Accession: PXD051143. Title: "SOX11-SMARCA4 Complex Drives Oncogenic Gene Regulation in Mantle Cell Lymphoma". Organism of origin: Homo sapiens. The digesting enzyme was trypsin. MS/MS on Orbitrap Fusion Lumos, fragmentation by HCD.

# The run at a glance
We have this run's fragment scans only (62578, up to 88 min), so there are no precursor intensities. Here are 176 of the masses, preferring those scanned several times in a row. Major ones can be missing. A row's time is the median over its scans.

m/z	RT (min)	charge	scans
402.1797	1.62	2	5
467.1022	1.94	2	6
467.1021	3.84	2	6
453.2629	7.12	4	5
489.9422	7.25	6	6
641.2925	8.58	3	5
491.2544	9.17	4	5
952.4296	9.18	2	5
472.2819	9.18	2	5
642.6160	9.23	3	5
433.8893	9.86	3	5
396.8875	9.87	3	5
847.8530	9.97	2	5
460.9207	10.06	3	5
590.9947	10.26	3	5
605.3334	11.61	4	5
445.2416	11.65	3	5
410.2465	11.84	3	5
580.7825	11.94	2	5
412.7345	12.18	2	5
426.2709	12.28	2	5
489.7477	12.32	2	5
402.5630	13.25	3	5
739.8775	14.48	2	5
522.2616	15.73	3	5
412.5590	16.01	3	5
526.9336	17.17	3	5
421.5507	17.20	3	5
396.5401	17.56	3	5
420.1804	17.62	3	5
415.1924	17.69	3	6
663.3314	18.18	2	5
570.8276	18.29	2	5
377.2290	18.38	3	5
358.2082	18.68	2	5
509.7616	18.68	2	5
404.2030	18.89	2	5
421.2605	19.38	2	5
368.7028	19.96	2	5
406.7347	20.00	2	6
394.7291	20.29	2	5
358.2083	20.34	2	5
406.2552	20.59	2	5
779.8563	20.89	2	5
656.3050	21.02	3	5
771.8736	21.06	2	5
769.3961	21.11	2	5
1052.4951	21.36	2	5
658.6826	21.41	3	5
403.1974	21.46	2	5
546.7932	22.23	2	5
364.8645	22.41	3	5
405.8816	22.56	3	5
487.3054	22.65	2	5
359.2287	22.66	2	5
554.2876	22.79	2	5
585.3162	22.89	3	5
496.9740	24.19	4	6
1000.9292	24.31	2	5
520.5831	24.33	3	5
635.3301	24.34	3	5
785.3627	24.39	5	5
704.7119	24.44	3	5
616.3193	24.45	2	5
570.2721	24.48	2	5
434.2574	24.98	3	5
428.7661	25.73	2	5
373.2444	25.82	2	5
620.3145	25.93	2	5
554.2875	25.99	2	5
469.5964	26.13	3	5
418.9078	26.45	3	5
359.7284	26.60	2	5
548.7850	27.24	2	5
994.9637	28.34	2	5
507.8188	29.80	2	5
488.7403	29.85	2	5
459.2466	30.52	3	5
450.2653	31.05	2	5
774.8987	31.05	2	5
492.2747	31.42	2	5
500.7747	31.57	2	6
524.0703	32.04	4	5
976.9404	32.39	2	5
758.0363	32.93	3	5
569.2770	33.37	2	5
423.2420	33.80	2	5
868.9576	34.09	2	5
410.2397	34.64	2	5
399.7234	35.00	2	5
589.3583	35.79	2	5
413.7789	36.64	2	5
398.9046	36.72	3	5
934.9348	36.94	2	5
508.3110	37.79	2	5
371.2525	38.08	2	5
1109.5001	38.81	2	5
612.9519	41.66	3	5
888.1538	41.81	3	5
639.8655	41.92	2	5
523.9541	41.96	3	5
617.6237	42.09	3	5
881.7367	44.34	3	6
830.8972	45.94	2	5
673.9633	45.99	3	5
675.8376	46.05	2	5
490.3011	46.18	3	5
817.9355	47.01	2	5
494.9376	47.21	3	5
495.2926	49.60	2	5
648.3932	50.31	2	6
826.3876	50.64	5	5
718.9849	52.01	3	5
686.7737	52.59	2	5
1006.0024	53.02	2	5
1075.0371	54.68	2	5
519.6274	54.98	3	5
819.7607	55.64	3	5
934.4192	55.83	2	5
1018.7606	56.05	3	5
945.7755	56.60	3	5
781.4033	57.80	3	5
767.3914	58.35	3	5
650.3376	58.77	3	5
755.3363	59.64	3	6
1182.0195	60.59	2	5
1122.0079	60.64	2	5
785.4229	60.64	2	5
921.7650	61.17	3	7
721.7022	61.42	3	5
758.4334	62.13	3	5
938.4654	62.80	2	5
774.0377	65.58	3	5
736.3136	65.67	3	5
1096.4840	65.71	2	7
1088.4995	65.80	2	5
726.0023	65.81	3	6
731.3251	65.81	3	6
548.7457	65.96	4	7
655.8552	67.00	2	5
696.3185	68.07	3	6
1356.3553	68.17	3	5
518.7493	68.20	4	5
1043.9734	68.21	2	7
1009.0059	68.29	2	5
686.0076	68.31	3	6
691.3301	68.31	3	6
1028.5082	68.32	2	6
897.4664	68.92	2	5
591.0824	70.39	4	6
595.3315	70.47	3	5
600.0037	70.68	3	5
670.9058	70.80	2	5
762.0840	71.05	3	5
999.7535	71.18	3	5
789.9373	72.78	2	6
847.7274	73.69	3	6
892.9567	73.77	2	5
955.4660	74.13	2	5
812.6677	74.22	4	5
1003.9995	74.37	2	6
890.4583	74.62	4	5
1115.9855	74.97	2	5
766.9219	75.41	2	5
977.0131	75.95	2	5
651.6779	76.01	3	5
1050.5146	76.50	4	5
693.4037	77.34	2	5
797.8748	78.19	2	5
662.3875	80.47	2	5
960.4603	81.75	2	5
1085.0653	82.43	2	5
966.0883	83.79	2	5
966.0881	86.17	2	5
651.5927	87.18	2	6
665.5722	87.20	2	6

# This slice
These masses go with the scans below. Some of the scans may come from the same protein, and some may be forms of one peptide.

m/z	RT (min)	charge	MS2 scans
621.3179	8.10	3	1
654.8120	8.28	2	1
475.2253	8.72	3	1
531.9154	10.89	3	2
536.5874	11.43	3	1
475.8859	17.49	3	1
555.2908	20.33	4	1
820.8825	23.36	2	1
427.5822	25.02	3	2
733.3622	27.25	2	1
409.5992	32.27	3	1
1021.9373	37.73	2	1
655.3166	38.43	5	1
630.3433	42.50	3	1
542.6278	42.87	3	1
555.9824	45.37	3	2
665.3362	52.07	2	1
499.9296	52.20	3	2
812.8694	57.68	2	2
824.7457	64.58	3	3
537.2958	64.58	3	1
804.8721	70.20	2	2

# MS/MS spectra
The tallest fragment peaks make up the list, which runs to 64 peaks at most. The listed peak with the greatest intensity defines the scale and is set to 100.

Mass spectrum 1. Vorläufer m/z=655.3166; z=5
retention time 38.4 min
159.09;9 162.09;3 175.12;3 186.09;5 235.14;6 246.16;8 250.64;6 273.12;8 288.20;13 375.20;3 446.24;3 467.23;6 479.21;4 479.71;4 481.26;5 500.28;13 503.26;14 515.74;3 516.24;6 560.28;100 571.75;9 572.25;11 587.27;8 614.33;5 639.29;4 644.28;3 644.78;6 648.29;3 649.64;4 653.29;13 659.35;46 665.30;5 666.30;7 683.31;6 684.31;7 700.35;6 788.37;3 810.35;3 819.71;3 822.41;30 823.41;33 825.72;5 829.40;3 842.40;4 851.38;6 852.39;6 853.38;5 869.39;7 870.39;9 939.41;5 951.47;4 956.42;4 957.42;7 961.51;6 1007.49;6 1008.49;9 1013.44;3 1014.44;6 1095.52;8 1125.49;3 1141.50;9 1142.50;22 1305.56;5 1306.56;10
Top hit: TPSSDVLVFDYTKHPSKPDPSGEC(pam)NPDLR [40%]
Marked peaks:
175.12	y1
250.64	y4^2
288.20	y2
500.28	y4
587.27	b6
614.33	y5
700.35	b7
788.37	y6
956.42	y8-18
1141.50	y10-17

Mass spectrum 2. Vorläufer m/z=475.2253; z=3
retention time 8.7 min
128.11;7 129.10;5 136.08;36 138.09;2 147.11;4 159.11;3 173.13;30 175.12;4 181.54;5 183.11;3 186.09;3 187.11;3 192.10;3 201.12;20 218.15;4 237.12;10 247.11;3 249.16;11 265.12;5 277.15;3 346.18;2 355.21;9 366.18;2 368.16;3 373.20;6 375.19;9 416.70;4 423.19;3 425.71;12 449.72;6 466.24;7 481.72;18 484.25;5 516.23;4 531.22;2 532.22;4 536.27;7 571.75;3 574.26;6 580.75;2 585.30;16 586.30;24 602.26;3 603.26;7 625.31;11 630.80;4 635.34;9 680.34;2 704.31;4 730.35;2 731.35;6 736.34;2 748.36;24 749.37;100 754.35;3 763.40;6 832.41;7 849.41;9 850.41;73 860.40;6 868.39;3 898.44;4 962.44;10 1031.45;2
Top hit: YLGQPEM(ox)GDKNR [50%]
Marked peaks:
136.08	Y immonium
175.12	y1
249.16	a2
277.15	b2
449.72	y8-64^2
481.72	y8^2
574.26	y10^2
630.80	y11^2
736.34	y6
898.44	y8-64
962.44	y8
Further peaks fit a co-eluting peptide: VSQVIM(ox)EK [z=2] - y1 147.11, b2 187.11, y3 423.19, y4 536.27, y5 635.34, y6 763.40

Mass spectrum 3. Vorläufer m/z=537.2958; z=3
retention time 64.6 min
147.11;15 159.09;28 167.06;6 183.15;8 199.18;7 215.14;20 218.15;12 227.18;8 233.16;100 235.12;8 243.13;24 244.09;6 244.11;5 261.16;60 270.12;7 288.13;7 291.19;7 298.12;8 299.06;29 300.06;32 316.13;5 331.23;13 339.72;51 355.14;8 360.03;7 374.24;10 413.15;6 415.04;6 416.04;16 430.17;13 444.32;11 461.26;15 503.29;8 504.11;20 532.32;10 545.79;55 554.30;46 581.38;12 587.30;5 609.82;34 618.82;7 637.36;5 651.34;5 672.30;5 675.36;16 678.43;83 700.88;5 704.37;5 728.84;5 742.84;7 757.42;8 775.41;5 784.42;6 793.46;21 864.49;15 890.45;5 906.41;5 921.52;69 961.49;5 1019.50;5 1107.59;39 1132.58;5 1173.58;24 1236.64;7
Top hit: FLLEWGADPHILAK [99%]
Marked peaks:
147.11	y1
159.09	W immonium
199.18	internal LL-28
215.14	internal LE-28
218.15	y2
227.18	internal LL
233.16	a2
235.12	internal PH
243.13	internal LE
244.09	internal GAD
244.11	internal WG
261.16	b2
288.13	internal EW-28
291.19	y5^2
298.12	internal EW-18
316.13	internal EW
331.23	y3
339.72	y6^2
374.24	b3
430.17	internal WGAD
444.32	y4
461.26	y9^2
503.29	b4
532.32	internal PHILA
545.79	y10-17^2
554.30	y10^2
581.38	y5
609.82	y11-18^2
618.82	y11^2
675.36	y12^2
678.43	y6
793.46	y7
864.49	y8
921.52	y9
1107.59	y10
1236.64	y11

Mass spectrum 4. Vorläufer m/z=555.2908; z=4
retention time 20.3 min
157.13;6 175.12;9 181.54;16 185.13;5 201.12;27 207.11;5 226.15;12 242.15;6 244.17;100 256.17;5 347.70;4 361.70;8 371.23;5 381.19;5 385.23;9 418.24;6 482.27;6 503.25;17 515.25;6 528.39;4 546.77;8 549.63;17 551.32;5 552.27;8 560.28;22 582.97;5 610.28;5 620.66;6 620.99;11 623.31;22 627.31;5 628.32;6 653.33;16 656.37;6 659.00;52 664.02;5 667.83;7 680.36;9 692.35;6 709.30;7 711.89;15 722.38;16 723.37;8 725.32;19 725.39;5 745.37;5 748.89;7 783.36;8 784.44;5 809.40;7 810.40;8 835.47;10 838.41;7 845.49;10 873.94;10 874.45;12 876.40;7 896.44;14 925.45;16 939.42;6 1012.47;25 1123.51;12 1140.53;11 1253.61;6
Top hit: DLKEHVLQSSLSQEHKDPK [90%]
Marked peaks:
201.12	a2
226.15	y2-18
244.17	y2
361.70	b6^2
381.19	internal HKD
418.24	b7^2
482.27	b8^2
620.66	b16^3
620.99	b16^3 13C
623.31	b5
628.32	y11^2
659.00	b17^3
664.02	y17^3
692.35	y12^2
722.38	b6
748.89	y13^2
835.47	b7

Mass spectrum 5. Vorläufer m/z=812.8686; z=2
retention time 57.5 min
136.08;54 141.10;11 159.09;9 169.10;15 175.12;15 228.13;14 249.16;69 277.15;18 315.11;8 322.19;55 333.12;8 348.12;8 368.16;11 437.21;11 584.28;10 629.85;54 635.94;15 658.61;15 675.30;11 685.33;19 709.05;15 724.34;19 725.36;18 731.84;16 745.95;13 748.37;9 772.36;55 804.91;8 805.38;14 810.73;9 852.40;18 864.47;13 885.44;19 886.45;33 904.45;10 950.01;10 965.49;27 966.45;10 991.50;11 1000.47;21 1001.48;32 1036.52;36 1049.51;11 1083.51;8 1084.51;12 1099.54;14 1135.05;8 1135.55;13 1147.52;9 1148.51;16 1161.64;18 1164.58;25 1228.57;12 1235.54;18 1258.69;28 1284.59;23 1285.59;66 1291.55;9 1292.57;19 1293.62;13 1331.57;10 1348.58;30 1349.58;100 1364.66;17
Top hit: YLGGSM(ox)DLSTFDFR [99%]
Marked peaks:
136.08	Y immonium
175.12	y1
228.13	internal LGG
249.16	a2
277.15	b2
322.19	y2
437.21	y3
584.28	y4
685.33	y5
772.36	y6
885.44	y7
1000.47	y8
1083.51	y9-64
1284.59	y12-64
1291.55	y11
1348.58	y12

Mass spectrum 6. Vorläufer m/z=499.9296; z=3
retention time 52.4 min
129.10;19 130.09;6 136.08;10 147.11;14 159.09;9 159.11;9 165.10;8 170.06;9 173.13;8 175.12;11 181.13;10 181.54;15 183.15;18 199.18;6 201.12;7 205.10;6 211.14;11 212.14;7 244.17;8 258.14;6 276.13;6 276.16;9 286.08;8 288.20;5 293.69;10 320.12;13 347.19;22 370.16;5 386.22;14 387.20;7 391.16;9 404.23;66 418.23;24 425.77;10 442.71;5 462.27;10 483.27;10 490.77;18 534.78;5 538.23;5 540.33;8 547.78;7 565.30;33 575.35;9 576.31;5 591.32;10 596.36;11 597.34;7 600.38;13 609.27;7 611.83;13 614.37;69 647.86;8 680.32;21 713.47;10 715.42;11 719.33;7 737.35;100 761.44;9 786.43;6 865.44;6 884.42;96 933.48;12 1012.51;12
Top hit: KFQPLFGDFAAEK [99%]
Marked peaks:
129.10	y1-18
130.09	y1-17
147.11	y1
183.15	internal PL-28
205.10	internal FG
211.14	internal PL
258.14	y2-18
276.13	internal FQ
276.16	y2
320.12	internal FGD
347.19	y3
386.22	b3-18
387.20	b3-17
391.16	internal GDFA
404.23	b3
418.23	y4
442.71	y8^2
483.27	b4-18
547.78	y10^2
565.30	y5
596.36	b5-18
597.34	b5-17
614.37	b5
680.32	y6
719.33	y7-18
737.35	y7
761.44	b6
884.42	y8
933.48	b8

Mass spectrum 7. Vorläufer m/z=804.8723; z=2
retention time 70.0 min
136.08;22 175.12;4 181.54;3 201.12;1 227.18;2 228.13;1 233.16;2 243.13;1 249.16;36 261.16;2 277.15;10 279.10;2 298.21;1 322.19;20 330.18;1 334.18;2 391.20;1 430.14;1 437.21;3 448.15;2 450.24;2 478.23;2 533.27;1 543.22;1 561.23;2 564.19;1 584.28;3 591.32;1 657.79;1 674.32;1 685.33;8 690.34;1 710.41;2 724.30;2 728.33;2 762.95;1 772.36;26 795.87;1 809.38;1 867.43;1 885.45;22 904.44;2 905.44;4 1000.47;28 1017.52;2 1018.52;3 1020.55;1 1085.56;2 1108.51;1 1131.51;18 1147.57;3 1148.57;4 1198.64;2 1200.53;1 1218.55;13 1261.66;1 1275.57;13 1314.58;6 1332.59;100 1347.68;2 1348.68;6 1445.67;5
Against scan 5, the neutral mass is about 15.99 Da lighter. Shared peaks include that scan's y1, y2, y3, y4, y5, y6, y7 and y8. Shifted by that mass: that scan's y11 to 1275.57, y12 to 1332.59.
Top hit: YLGGSMDLSTFDFR [99%]
Marked peaks:
136.08	Y immonium
175.12	y1
201.12	internal LS
228.13	internal LGG
249.16	a2
277.15	b2
322.19	y2
334.18	b3
391.20	b4
437.21	y3
450.24	a5
478.23	b5
584.28	y4
657.79	y12-18^2
685.33	y5
724.30	b7
772.36	y6
795.87	p-18^2
867.43	y7-18
885.45	y7
1000.47	y8
1131.51	y9
1200.53	y10-18
1218.55	y10
1275.57	y11
1314.58	y12-18
1332.59	y12
1445.67	y13

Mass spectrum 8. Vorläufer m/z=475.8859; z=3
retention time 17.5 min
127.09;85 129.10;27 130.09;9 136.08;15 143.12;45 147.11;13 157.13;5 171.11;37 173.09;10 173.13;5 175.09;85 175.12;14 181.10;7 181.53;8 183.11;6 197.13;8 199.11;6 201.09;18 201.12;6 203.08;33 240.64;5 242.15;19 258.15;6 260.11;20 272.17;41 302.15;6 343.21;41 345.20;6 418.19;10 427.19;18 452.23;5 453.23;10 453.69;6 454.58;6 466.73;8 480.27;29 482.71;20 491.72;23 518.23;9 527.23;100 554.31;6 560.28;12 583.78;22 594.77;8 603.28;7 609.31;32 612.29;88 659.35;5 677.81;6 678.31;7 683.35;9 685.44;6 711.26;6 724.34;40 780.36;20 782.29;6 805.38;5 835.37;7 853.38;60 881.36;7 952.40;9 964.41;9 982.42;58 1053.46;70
Top hit: AMGLAEEDEHAPR [99%]
Marked peaks:
143.12	internal GL-28
171.11	internal GL
173.09	internal AE-28
175.09	a2
175.12	y1
201.09	internal AE
203.08	b2
240.64	y4^2
242.15	internal GLA
260.11	b3
272.17	y2
302.15	internal MGL
343.21	y3
418.19	y7-18^2
427.19	y7^2
480.27	y4
482.71	y8-18^2
491.72	y8^2
518.23	y9-18^2
527.23	y9^2
583.78	y10^2
603.28	y11-18^2
609.31	y5
612.29	y11^2
677.81	y12^2
678.31	y12^2 13C
724.34	y6
835.37	y7-18
853.38	y7
964.41	y8-18
982.42	y8
1053.46	y9

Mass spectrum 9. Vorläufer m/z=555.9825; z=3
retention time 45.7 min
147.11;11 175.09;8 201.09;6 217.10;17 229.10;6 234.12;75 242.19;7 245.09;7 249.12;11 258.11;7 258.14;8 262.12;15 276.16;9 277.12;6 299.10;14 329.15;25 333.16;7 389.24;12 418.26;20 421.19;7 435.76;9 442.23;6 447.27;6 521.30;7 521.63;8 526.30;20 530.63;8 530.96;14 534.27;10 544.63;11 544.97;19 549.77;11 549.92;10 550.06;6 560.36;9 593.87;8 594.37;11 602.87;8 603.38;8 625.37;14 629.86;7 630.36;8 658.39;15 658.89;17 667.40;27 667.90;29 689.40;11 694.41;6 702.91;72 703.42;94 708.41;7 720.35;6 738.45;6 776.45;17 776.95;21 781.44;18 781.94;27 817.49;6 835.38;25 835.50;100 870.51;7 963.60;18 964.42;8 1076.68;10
Top hit: NFAEQLKPLVHLEK [99%]
Marked peaks:
147.11	y1
201.09	internal AE
234.12	a2
242.19	internal LK
245.09	b2-17
258.11	internal EQ
258.14	y2-18
262.12	b2
276.16	y2
329.15	internal AEQ
333.16	b3
389.24	y3
418.26	y7^2
442.23	internal AEQL
447.27	internal PLVH
526.30	y4
560.36	internal PLVHL
593.87	y10-18^2
594.37	y10-17^2
602.87	y10^2
603.38	y10^2 13C
625.37	y5
658.39	y11-18^2
658.89	y11-18^2 13C
667.40	y11^2
667.90	y11^2 13C
689.40	internal PLVHLE
694.41	y12-17^2
702.91	y12^2
703.42	y12^2 13C
738.45	y6
776.45	y13^2
776.95	y13^2 13C
817.49	y7-18
835.50	y7
963.60	y8
1076.68	y9
Further peaks fit a co-eluting peptide: FEDWLC(cam)NK [z=2] - b2 277.12, y3 421.19, y4 534.27, y5 720.35, y6 835.38, y7 964.42

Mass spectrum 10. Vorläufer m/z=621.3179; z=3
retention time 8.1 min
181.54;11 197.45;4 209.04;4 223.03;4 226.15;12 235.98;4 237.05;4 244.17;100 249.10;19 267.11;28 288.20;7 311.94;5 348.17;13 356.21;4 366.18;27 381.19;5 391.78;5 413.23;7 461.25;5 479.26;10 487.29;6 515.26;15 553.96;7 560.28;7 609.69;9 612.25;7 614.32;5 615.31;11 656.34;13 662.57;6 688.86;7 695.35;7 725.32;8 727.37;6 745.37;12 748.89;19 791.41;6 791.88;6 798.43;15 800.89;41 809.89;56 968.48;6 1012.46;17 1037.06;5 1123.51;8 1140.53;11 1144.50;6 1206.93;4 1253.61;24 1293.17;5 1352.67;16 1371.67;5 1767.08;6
Against scan 4, the neutral mass is about 356.20 Da lighter. Recurring here: scan 4's y2 and y13^2. Shifted by that mass: that scan's b5 to 267.11 (b2 here), b6 to 366.18 (b3 here), b7 to 479.26 (b4 here).
Top hit: EHVLQSSLSQEHKDPK [90%]
Marked peaks:
226.15	y2-18
244.17	y2
249.10	b2-18
267.11	b2
348.17	b3-18
366.18	b3
381.19	internal HKD
461.25	b4-18
479.26	b4
487.29	y4
615.31	p-18^3
748.89	y13^2
798.43	y14^2
800.89	b14-18^2
809.89	b14^2
968.48	y8

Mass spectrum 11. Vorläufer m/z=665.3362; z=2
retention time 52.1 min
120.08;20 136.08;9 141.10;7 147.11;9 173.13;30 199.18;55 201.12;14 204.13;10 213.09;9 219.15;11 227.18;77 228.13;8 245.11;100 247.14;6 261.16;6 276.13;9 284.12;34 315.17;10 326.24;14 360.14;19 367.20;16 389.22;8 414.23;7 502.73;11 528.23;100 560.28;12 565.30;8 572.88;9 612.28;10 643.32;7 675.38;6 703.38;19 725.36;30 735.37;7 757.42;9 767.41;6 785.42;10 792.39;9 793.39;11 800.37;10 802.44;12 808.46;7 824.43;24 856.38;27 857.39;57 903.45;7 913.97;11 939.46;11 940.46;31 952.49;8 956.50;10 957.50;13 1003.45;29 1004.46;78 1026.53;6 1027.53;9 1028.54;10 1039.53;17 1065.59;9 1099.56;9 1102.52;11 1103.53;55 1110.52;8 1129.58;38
Top hit: LFQSNLVPADPE [98%]
Marked peaks:
120.08	F immonium
245.11	y2
261.16	b2
284.12	internal PAD
315.17	internal SNL
360.14	y3
389.22	b3
414.23	internal SNLV
528.23	y5
675.38	a6
703.38	b6
785.42	b7-17
802.44	b7

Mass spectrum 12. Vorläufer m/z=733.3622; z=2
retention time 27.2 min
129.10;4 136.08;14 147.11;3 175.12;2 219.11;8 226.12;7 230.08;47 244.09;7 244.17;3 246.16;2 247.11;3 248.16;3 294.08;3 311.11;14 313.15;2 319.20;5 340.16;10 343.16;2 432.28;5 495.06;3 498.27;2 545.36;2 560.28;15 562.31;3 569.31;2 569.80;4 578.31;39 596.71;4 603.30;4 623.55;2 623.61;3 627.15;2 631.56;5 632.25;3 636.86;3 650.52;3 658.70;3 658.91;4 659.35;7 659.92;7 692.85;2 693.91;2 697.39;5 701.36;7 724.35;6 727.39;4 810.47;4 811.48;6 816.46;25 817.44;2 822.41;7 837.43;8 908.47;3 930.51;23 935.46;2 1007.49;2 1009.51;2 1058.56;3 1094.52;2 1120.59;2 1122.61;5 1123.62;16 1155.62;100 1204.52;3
Top hit: YM(ox)PQNPC(pam)IIATK [75%]
Marked peaks:
129.10	y1-18
136.08	Y immonium
147.11	y1
226.12	internal PQ
247.11	b2-64
248.16	y2
311.11	b2
319.20	y3
340.16	internal PQN
432.28	y4
498.27	internal PC(pam)II
545.36	y5
569.31	y10-18^2
569.80	y10-17^2
578.31	y10^2
632.25	b5-18
701.36	p-64^2
724.35	internal PQNPC(pam)I
816.46	y7
930.51	y8
1058.56	y9
1155.62	y10

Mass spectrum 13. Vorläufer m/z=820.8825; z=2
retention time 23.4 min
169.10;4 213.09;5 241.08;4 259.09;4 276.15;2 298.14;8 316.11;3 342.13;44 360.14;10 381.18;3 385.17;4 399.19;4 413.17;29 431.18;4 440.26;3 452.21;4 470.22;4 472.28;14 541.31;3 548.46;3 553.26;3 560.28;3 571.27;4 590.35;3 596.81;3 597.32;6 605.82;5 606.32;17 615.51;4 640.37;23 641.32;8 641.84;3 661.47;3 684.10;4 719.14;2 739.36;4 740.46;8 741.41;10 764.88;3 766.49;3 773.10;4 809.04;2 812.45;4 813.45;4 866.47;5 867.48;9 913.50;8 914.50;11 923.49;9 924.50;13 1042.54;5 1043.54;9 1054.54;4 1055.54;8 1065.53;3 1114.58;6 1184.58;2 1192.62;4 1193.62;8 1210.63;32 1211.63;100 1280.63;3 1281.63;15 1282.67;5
Top hit: GSESPEMGPEVTPAPR [90%]
Marked peaks:
440.26	y4
541.31	y5
866.47	y8
923.49	y9
1054.54	y10
1280.63	y12

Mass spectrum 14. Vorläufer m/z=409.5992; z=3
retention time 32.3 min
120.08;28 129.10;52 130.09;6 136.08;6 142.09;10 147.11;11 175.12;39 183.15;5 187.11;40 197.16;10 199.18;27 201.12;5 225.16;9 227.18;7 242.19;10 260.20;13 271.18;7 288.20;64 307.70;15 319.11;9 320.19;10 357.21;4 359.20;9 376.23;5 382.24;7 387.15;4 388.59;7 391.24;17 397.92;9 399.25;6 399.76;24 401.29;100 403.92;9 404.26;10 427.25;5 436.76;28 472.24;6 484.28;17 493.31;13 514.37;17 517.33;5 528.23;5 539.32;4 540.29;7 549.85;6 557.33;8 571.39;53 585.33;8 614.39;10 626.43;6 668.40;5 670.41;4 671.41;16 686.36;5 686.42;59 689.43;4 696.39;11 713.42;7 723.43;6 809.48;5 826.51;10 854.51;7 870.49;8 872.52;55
Top hit: KLIK(cm)DGLIIR [75%]
Marked peaks:
175.12	y1
199.18	internal LI-28
225.16	b2-17
227.18	internal LI
242.19	b2
271.18	y2-17
288.20	y2
320.19	b5-17^2
357.21	b6^2
401.29	y3
403.92	p-17^3
404.26	p-17^3 13C
436.76	y7^2
472.24	internal IK(cm)DG
493.31	y8^2
514.37	y4
549.85	y9^2
571.39	y5
668.40	y6-18
686.42	y6
696.39	b6-17
713.42	b6
809.48	b7-17
826.51	b7
854.51	y7-18
872.52	y7

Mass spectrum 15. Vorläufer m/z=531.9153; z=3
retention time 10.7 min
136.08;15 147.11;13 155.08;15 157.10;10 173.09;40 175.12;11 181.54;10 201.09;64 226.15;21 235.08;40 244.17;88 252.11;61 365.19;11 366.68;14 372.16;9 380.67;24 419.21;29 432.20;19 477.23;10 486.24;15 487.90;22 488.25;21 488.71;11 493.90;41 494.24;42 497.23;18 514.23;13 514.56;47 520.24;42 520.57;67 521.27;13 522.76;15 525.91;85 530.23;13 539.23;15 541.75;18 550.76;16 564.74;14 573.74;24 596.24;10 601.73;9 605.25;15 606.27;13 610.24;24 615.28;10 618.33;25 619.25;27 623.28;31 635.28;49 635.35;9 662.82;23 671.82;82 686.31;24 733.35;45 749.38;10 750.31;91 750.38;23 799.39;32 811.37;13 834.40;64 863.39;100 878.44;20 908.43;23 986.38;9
Top hit: NHLEEHTDTC(cam)LPK [99%]
Marked peaks:
147.11	y1
226.15	y2-18
235.08	b2-17
244.17	y2
252.11	b2
365.19	b3
372.16	b6-17^2
380.67	b6^2
477.23	y8-18^2
486.24	y8^2
488.71	b8^2
493.90	y12^3
494.24	b4
525.91	p-18^3
530.23	b9-18^2
539.23	b9^2
541.75	y9-18^2
550.76	y9^2
606.27	y10-18^2
610.24	b10-18^2
615.28	y10^2
618.33	y5
619.25	b10^2
623.28	b5
662.82	y11-18^2
671.82	y11^2
733.35	y6
834.40	y7
Further peaks fit a co-eluting peptide: AELDDTPM(ox)R [z=2] - y1 175.12, b2 201.09, y3 419.21, y5 635.28, y6 750.31, y7 863.39

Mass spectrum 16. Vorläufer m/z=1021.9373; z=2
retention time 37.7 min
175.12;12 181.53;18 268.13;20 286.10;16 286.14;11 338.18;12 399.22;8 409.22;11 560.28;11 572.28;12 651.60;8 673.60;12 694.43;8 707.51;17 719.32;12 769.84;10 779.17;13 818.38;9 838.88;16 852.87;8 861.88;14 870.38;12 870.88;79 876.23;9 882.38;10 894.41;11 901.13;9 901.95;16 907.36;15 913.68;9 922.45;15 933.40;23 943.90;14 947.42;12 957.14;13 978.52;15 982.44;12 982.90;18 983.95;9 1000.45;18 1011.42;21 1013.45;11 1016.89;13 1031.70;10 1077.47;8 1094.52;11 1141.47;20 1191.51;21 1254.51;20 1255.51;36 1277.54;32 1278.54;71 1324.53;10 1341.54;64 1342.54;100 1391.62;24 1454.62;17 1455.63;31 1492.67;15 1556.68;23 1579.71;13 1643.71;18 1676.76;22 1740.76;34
Top hit: SSEPSTLSNEEYM(ox)YAYR [99%]
Marked peaks:
175.12	y1
268.13	internal PST-18
286.10	b3-18
286.14	internal PST
338.18	y2
399.22	internal PSTL
409.22	y3
572.28	y4
719.32	y5
818.38	y6-64
870.38	y14^2
882.38	y6
947.42	y7-64
1011.42	y7
1254.51	y9
1277.54	y10-64
1324.53	y10-17
1341.54	y10
1342.54	y10 13C
1454.62	y11

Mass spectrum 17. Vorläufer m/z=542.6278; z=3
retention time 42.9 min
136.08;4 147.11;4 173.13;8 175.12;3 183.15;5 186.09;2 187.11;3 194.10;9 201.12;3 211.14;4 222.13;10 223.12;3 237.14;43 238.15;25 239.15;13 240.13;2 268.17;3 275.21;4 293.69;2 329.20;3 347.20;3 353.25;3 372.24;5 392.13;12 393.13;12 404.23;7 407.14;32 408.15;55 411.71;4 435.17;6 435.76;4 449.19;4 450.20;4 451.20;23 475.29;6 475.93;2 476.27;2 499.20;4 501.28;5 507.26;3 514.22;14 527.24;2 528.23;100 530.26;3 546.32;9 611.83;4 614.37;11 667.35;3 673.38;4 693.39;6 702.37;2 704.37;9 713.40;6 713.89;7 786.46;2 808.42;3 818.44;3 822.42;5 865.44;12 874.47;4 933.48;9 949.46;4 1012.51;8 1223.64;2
Compared with scan 6, the neutral mass is about 128.09 Da heavier. The peaks in common include that scan's b3, b5, b8 and y1. Moved by the same mass: that scan's y3 to 475.29 (y4 here), y4 to 546.32 (y5 here), y5 to 693.39 (y6 here), y6 to 808.42 (y7 here), y7 to 865.44 (y8 here).
Top hit: KFQPLFGDFAAEKK [98%]
Marked peaks:
147.11	y1
238.15	y4^2
275.21	y2
347.20	y6^2
404.23	b3
475.29	y4
501.28	b4
530.26	internal PLFGD
546.32	y5
614.37	b5
667.35	y12-17^2
693.39	y6
808.42	y7
865.44	y8
933.48	b8
1012.51	y9

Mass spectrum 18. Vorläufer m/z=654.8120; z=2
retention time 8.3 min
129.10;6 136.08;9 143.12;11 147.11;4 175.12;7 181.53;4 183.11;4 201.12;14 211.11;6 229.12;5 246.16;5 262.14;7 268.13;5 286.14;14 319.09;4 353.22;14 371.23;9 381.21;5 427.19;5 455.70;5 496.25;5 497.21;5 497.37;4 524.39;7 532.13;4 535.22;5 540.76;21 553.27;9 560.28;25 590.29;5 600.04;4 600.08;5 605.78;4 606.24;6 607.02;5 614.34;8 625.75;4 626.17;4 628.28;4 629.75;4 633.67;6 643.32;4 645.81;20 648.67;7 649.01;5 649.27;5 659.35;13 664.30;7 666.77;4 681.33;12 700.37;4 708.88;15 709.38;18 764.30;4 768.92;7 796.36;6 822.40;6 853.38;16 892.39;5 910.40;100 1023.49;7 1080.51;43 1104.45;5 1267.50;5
Top hit: EVGIGGDQGPHDK [99%]
Marked peaks:
129.10	y1-18
147.11	y1
201.12	a2
211.11	b2-18
229.12	b2
262.14	y2
268.13	b3-18
286.14	b3
381.21	b4-18
427.19	y8^2
455.70	y9^2
496.25	y4
540.76	y11^2
553.27	y5
590.29	y12^2
645.81	p-18^2
664.30	y6-17
681.33	y6
796.36	y7
853.38	y8
892.39	y9-18
910.40	y9
1023.49	y10
1080.51	y11

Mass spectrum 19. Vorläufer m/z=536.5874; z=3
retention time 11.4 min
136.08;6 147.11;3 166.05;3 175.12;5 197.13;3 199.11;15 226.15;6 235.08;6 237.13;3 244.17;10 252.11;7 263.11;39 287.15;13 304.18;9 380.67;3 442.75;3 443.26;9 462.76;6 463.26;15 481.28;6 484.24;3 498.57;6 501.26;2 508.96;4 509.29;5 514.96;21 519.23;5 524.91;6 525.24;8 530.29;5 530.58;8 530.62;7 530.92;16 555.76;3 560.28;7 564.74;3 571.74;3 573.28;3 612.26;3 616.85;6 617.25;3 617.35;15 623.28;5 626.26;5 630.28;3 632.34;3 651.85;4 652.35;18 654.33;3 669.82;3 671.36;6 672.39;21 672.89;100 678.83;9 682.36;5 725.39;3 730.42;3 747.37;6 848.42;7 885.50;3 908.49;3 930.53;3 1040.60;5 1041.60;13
Relative to scan 15, the neutral mass is about 14.02 Da heavier. The peaks in common include scan 15's b2, b5, b6^2, y1 and y2. Shifted by that mass, divided by the ion's charge: scan 15's b10^2 to 626.26, y5 to 632.34, y6 to 747.37, y7 to 848.42, y11^2 to 678.83.
Top hit: NHLEEHTDTC(pam)LPK [75%]
Marked peaks:
147.11	y1
226.15	y2-18
235.08	b2-17
244.17	y2
252.11	b2
380.67	b6^2
484.24	y8-18^2
498.57	y12^3
530.58	p-18^3
530.92	p-17^3
617.25	b10-18^2
623.28	b5
626.26	b10^2
632.34	y5
669.82	y11-18^2
678.83	y11^2
747.37	y6
848.42	y7

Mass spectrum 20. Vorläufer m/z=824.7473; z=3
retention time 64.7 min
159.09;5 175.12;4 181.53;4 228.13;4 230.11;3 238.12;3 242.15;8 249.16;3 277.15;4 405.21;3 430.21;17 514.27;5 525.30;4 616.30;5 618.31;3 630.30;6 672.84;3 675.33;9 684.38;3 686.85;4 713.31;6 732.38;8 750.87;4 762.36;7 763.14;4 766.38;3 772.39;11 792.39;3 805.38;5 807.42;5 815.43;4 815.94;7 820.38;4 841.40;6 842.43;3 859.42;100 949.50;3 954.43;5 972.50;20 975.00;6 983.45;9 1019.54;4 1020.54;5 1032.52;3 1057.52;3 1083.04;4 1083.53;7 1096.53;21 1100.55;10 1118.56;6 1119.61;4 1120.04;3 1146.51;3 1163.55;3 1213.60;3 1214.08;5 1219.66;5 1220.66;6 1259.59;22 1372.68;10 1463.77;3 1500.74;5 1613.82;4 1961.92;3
Top hit: FSDNDKLYLYLQLPSGPTTGDK [99%]
Marked peaks:
242.15	internal LQ
249.16	internal LY-28
277.15	internal LY
405.21	internal YLQ
430.21	y9^2
618.31	y6
630.30	b10^2
675.33	y7
686.85	b11^2
750.87	b12^2
762.36	y8
792.39	a7
807.42	b13^2
820.38	b7
841.40	y9-18
859.42	y9
972.50	y10
983.45	b8
1083.53	y11-17
1096.53	b9
1100.55	y11
1163.55	b21^2
1259.59	b10
1372.68	b11
1500.74	b12
1613.82	b13

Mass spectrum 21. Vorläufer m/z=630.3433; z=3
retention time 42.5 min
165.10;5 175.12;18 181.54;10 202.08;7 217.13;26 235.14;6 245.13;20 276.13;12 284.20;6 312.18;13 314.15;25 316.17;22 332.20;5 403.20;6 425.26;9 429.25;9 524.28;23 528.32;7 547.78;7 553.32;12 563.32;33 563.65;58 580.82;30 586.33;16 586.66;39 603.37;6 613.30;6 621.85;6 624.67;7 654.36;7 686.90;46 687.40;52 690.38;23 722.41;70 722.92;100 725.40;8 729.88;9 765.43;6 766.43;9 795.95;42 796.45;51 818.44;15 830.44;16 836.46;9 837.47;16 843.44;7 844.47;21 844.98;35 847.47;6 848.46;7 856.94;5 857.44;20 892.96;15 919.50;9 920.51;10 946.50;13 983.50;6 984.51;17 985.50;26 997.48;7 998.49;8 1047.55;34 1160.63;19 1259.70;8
Top hit: GGSPFAIVITQQHQIHR [99%]
Marked peaks:
175.12	y1
202.08	b3
284.20	internal AIV
312.18	y2
316.17	internal PFA
332.20	internal FAI
403.20	internal SPFA
425.26	y3
429.25	internal PFAI
524.28	y8^2
528.32	internal PFAIV
553.32	y4
563.32	y14^3
563.65	y14^3 13C
580.82	y9^2
624.67	p-17^3
686.90	y11^2
687.40	y11^2 13C
690.38	y5
722.41	y12^2
722.92	y12^2 13C
795.95	y13^2
796.45	y13^2 13C
818.44	y6
844.47	y14^2
844.98	y14^2 13C
946.50	y7
1047.55	y8
1160.63	y9
1259.70	y10

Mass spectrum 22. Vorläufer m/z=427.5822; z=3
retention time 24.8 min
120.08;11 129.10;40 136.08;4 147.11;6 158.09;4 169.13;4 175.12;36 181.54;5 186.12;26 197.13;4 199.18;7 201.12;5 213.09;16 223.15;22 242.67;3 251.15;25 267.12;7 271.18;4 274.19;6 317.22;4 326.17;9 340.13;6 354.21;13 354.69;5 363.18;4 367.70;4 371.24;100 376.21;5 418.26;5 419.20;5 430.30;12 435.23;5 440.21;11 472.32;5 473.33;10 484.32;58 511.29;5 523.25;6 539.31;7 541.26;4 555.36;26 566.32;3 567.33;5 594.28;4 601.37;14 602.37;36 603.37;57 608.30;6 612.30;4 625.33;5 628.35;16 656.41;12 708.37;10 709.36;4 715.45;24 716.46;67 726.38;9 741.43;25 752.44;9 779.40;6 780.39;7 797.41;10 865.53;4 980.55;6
Top hit: GKPDLNTALPVR [99%]
Marked peaks:
158.09	y1-17
169.13	internal PV-28
175.12	y1
186.12	b2
197.13	internal PV
213.09	internal PD
242.67	y4^2
274.19	y2
326.17	internal PDL
354.21	y3-17
354.69	b7-18^2
371.24	y3
440.21	internal PDLN
484.32	y4
511.29	b5
539.31	y10-18^2
541.26	internal PDLNT
555.36	y5
608.30	b6-17
612.30	internal PDLNTA
625.33	b6
656.41	y6
708.37	b7-18
726.38	b7
752.44	y7-18
779.40	b8-18
780.39	b8-17
797.41	b8
865.53	y8-18
980.55	y9-18

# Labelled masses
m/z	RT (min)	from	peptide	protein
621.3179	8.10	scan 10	EHVLQSSLSQEHKDPK	RFX5
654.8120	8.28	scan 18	EVGIGGDQGPHDK	RFX5
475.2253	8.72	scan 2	YLGQPEM(ox)GDKNR (uncertain)	MED18, if the peptide is right
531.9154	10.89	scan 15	NHLEEHTDTC(cam)LPK	RFX5
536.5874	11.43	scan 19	NHLEEHTDTC(pam)LPK (uncertain)	RFX5, if the peptide is right
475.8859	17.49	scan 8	AMGLAEEDEHAPR	RFX5
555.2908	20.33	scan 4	DLKEHVLQSSLSQEHKDPK	RFX5
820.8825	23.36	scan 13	GSESPEMGPEVTPAPR	RFX5
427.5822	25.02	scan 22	GKPDLNTALPVR	MBD3
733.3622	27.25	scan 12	YM(ox)PQNPC(pam)IIATK (uncertain)	RBBP4, if the peptide is right
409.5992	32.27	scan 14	KLIK(cm)DGLIIR (uncertain)	RPL19, if the peptide is right
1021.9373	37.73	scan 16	SSEPSTLSNEEYM(ox)YAYR	RFX5
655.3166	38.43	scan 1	TPSSDVLVFDYTKHPSKPDPSGEC(pam)NPDLR (only a guess)	RBBP4, if the peptide is right
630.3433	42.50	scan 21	GGSPFAIVITQQHQIHR	NCOA5
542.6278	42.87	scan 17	KFQPLFGDFAAEKK	RRS1
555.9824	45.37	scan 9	NFAEQLKPLVHLEK	MED18
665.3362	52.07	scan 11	LFQSNLVPADPE	RFXANK
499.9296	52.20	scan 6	KFQPLFGDFAAEK	RRS1
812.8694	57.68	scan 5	YLGGSM(ox)DLSTFDFR	MBD3
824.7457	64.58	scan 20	FSDNDKLYLYLQLPSGPTTGDK	RFX5
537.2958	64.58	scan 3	FLLEWGADPHILAK	RFXANK
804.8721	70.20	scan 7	YLGGSMDLSTFDFR	MBD3

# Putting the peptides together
- Scans 3 and 11: 2 peptides of DNA-binding protein RFXANK (RFXANK, O14593). These scans cover residues 142-155 and 249-260 of its 260 residues.
- Scans 4, 8, 10, 13, 15, 16, 18 and 20: 8 peptides of DNA-binding protein RFX5 (RFX5, P48382). These scans cover residues 56-94, 98-110, 182-197, 248-260, 416-428 and 594-612 of its 616 residues. Scan 19 may belong here too.
- Scans 5, 7 and 22: 2 peptides of Methyl-CpG-binding domain protein 3 (MBD3, O95983). These scans cover residues 52-65 and 91-102 of its 291 residues.
- Scans 6 and 17: 2 peptides of Ribosome biogenesis regulatory protein homolog (RRS1, Q15050). These scans cover residues 253-266 of its 365 residues.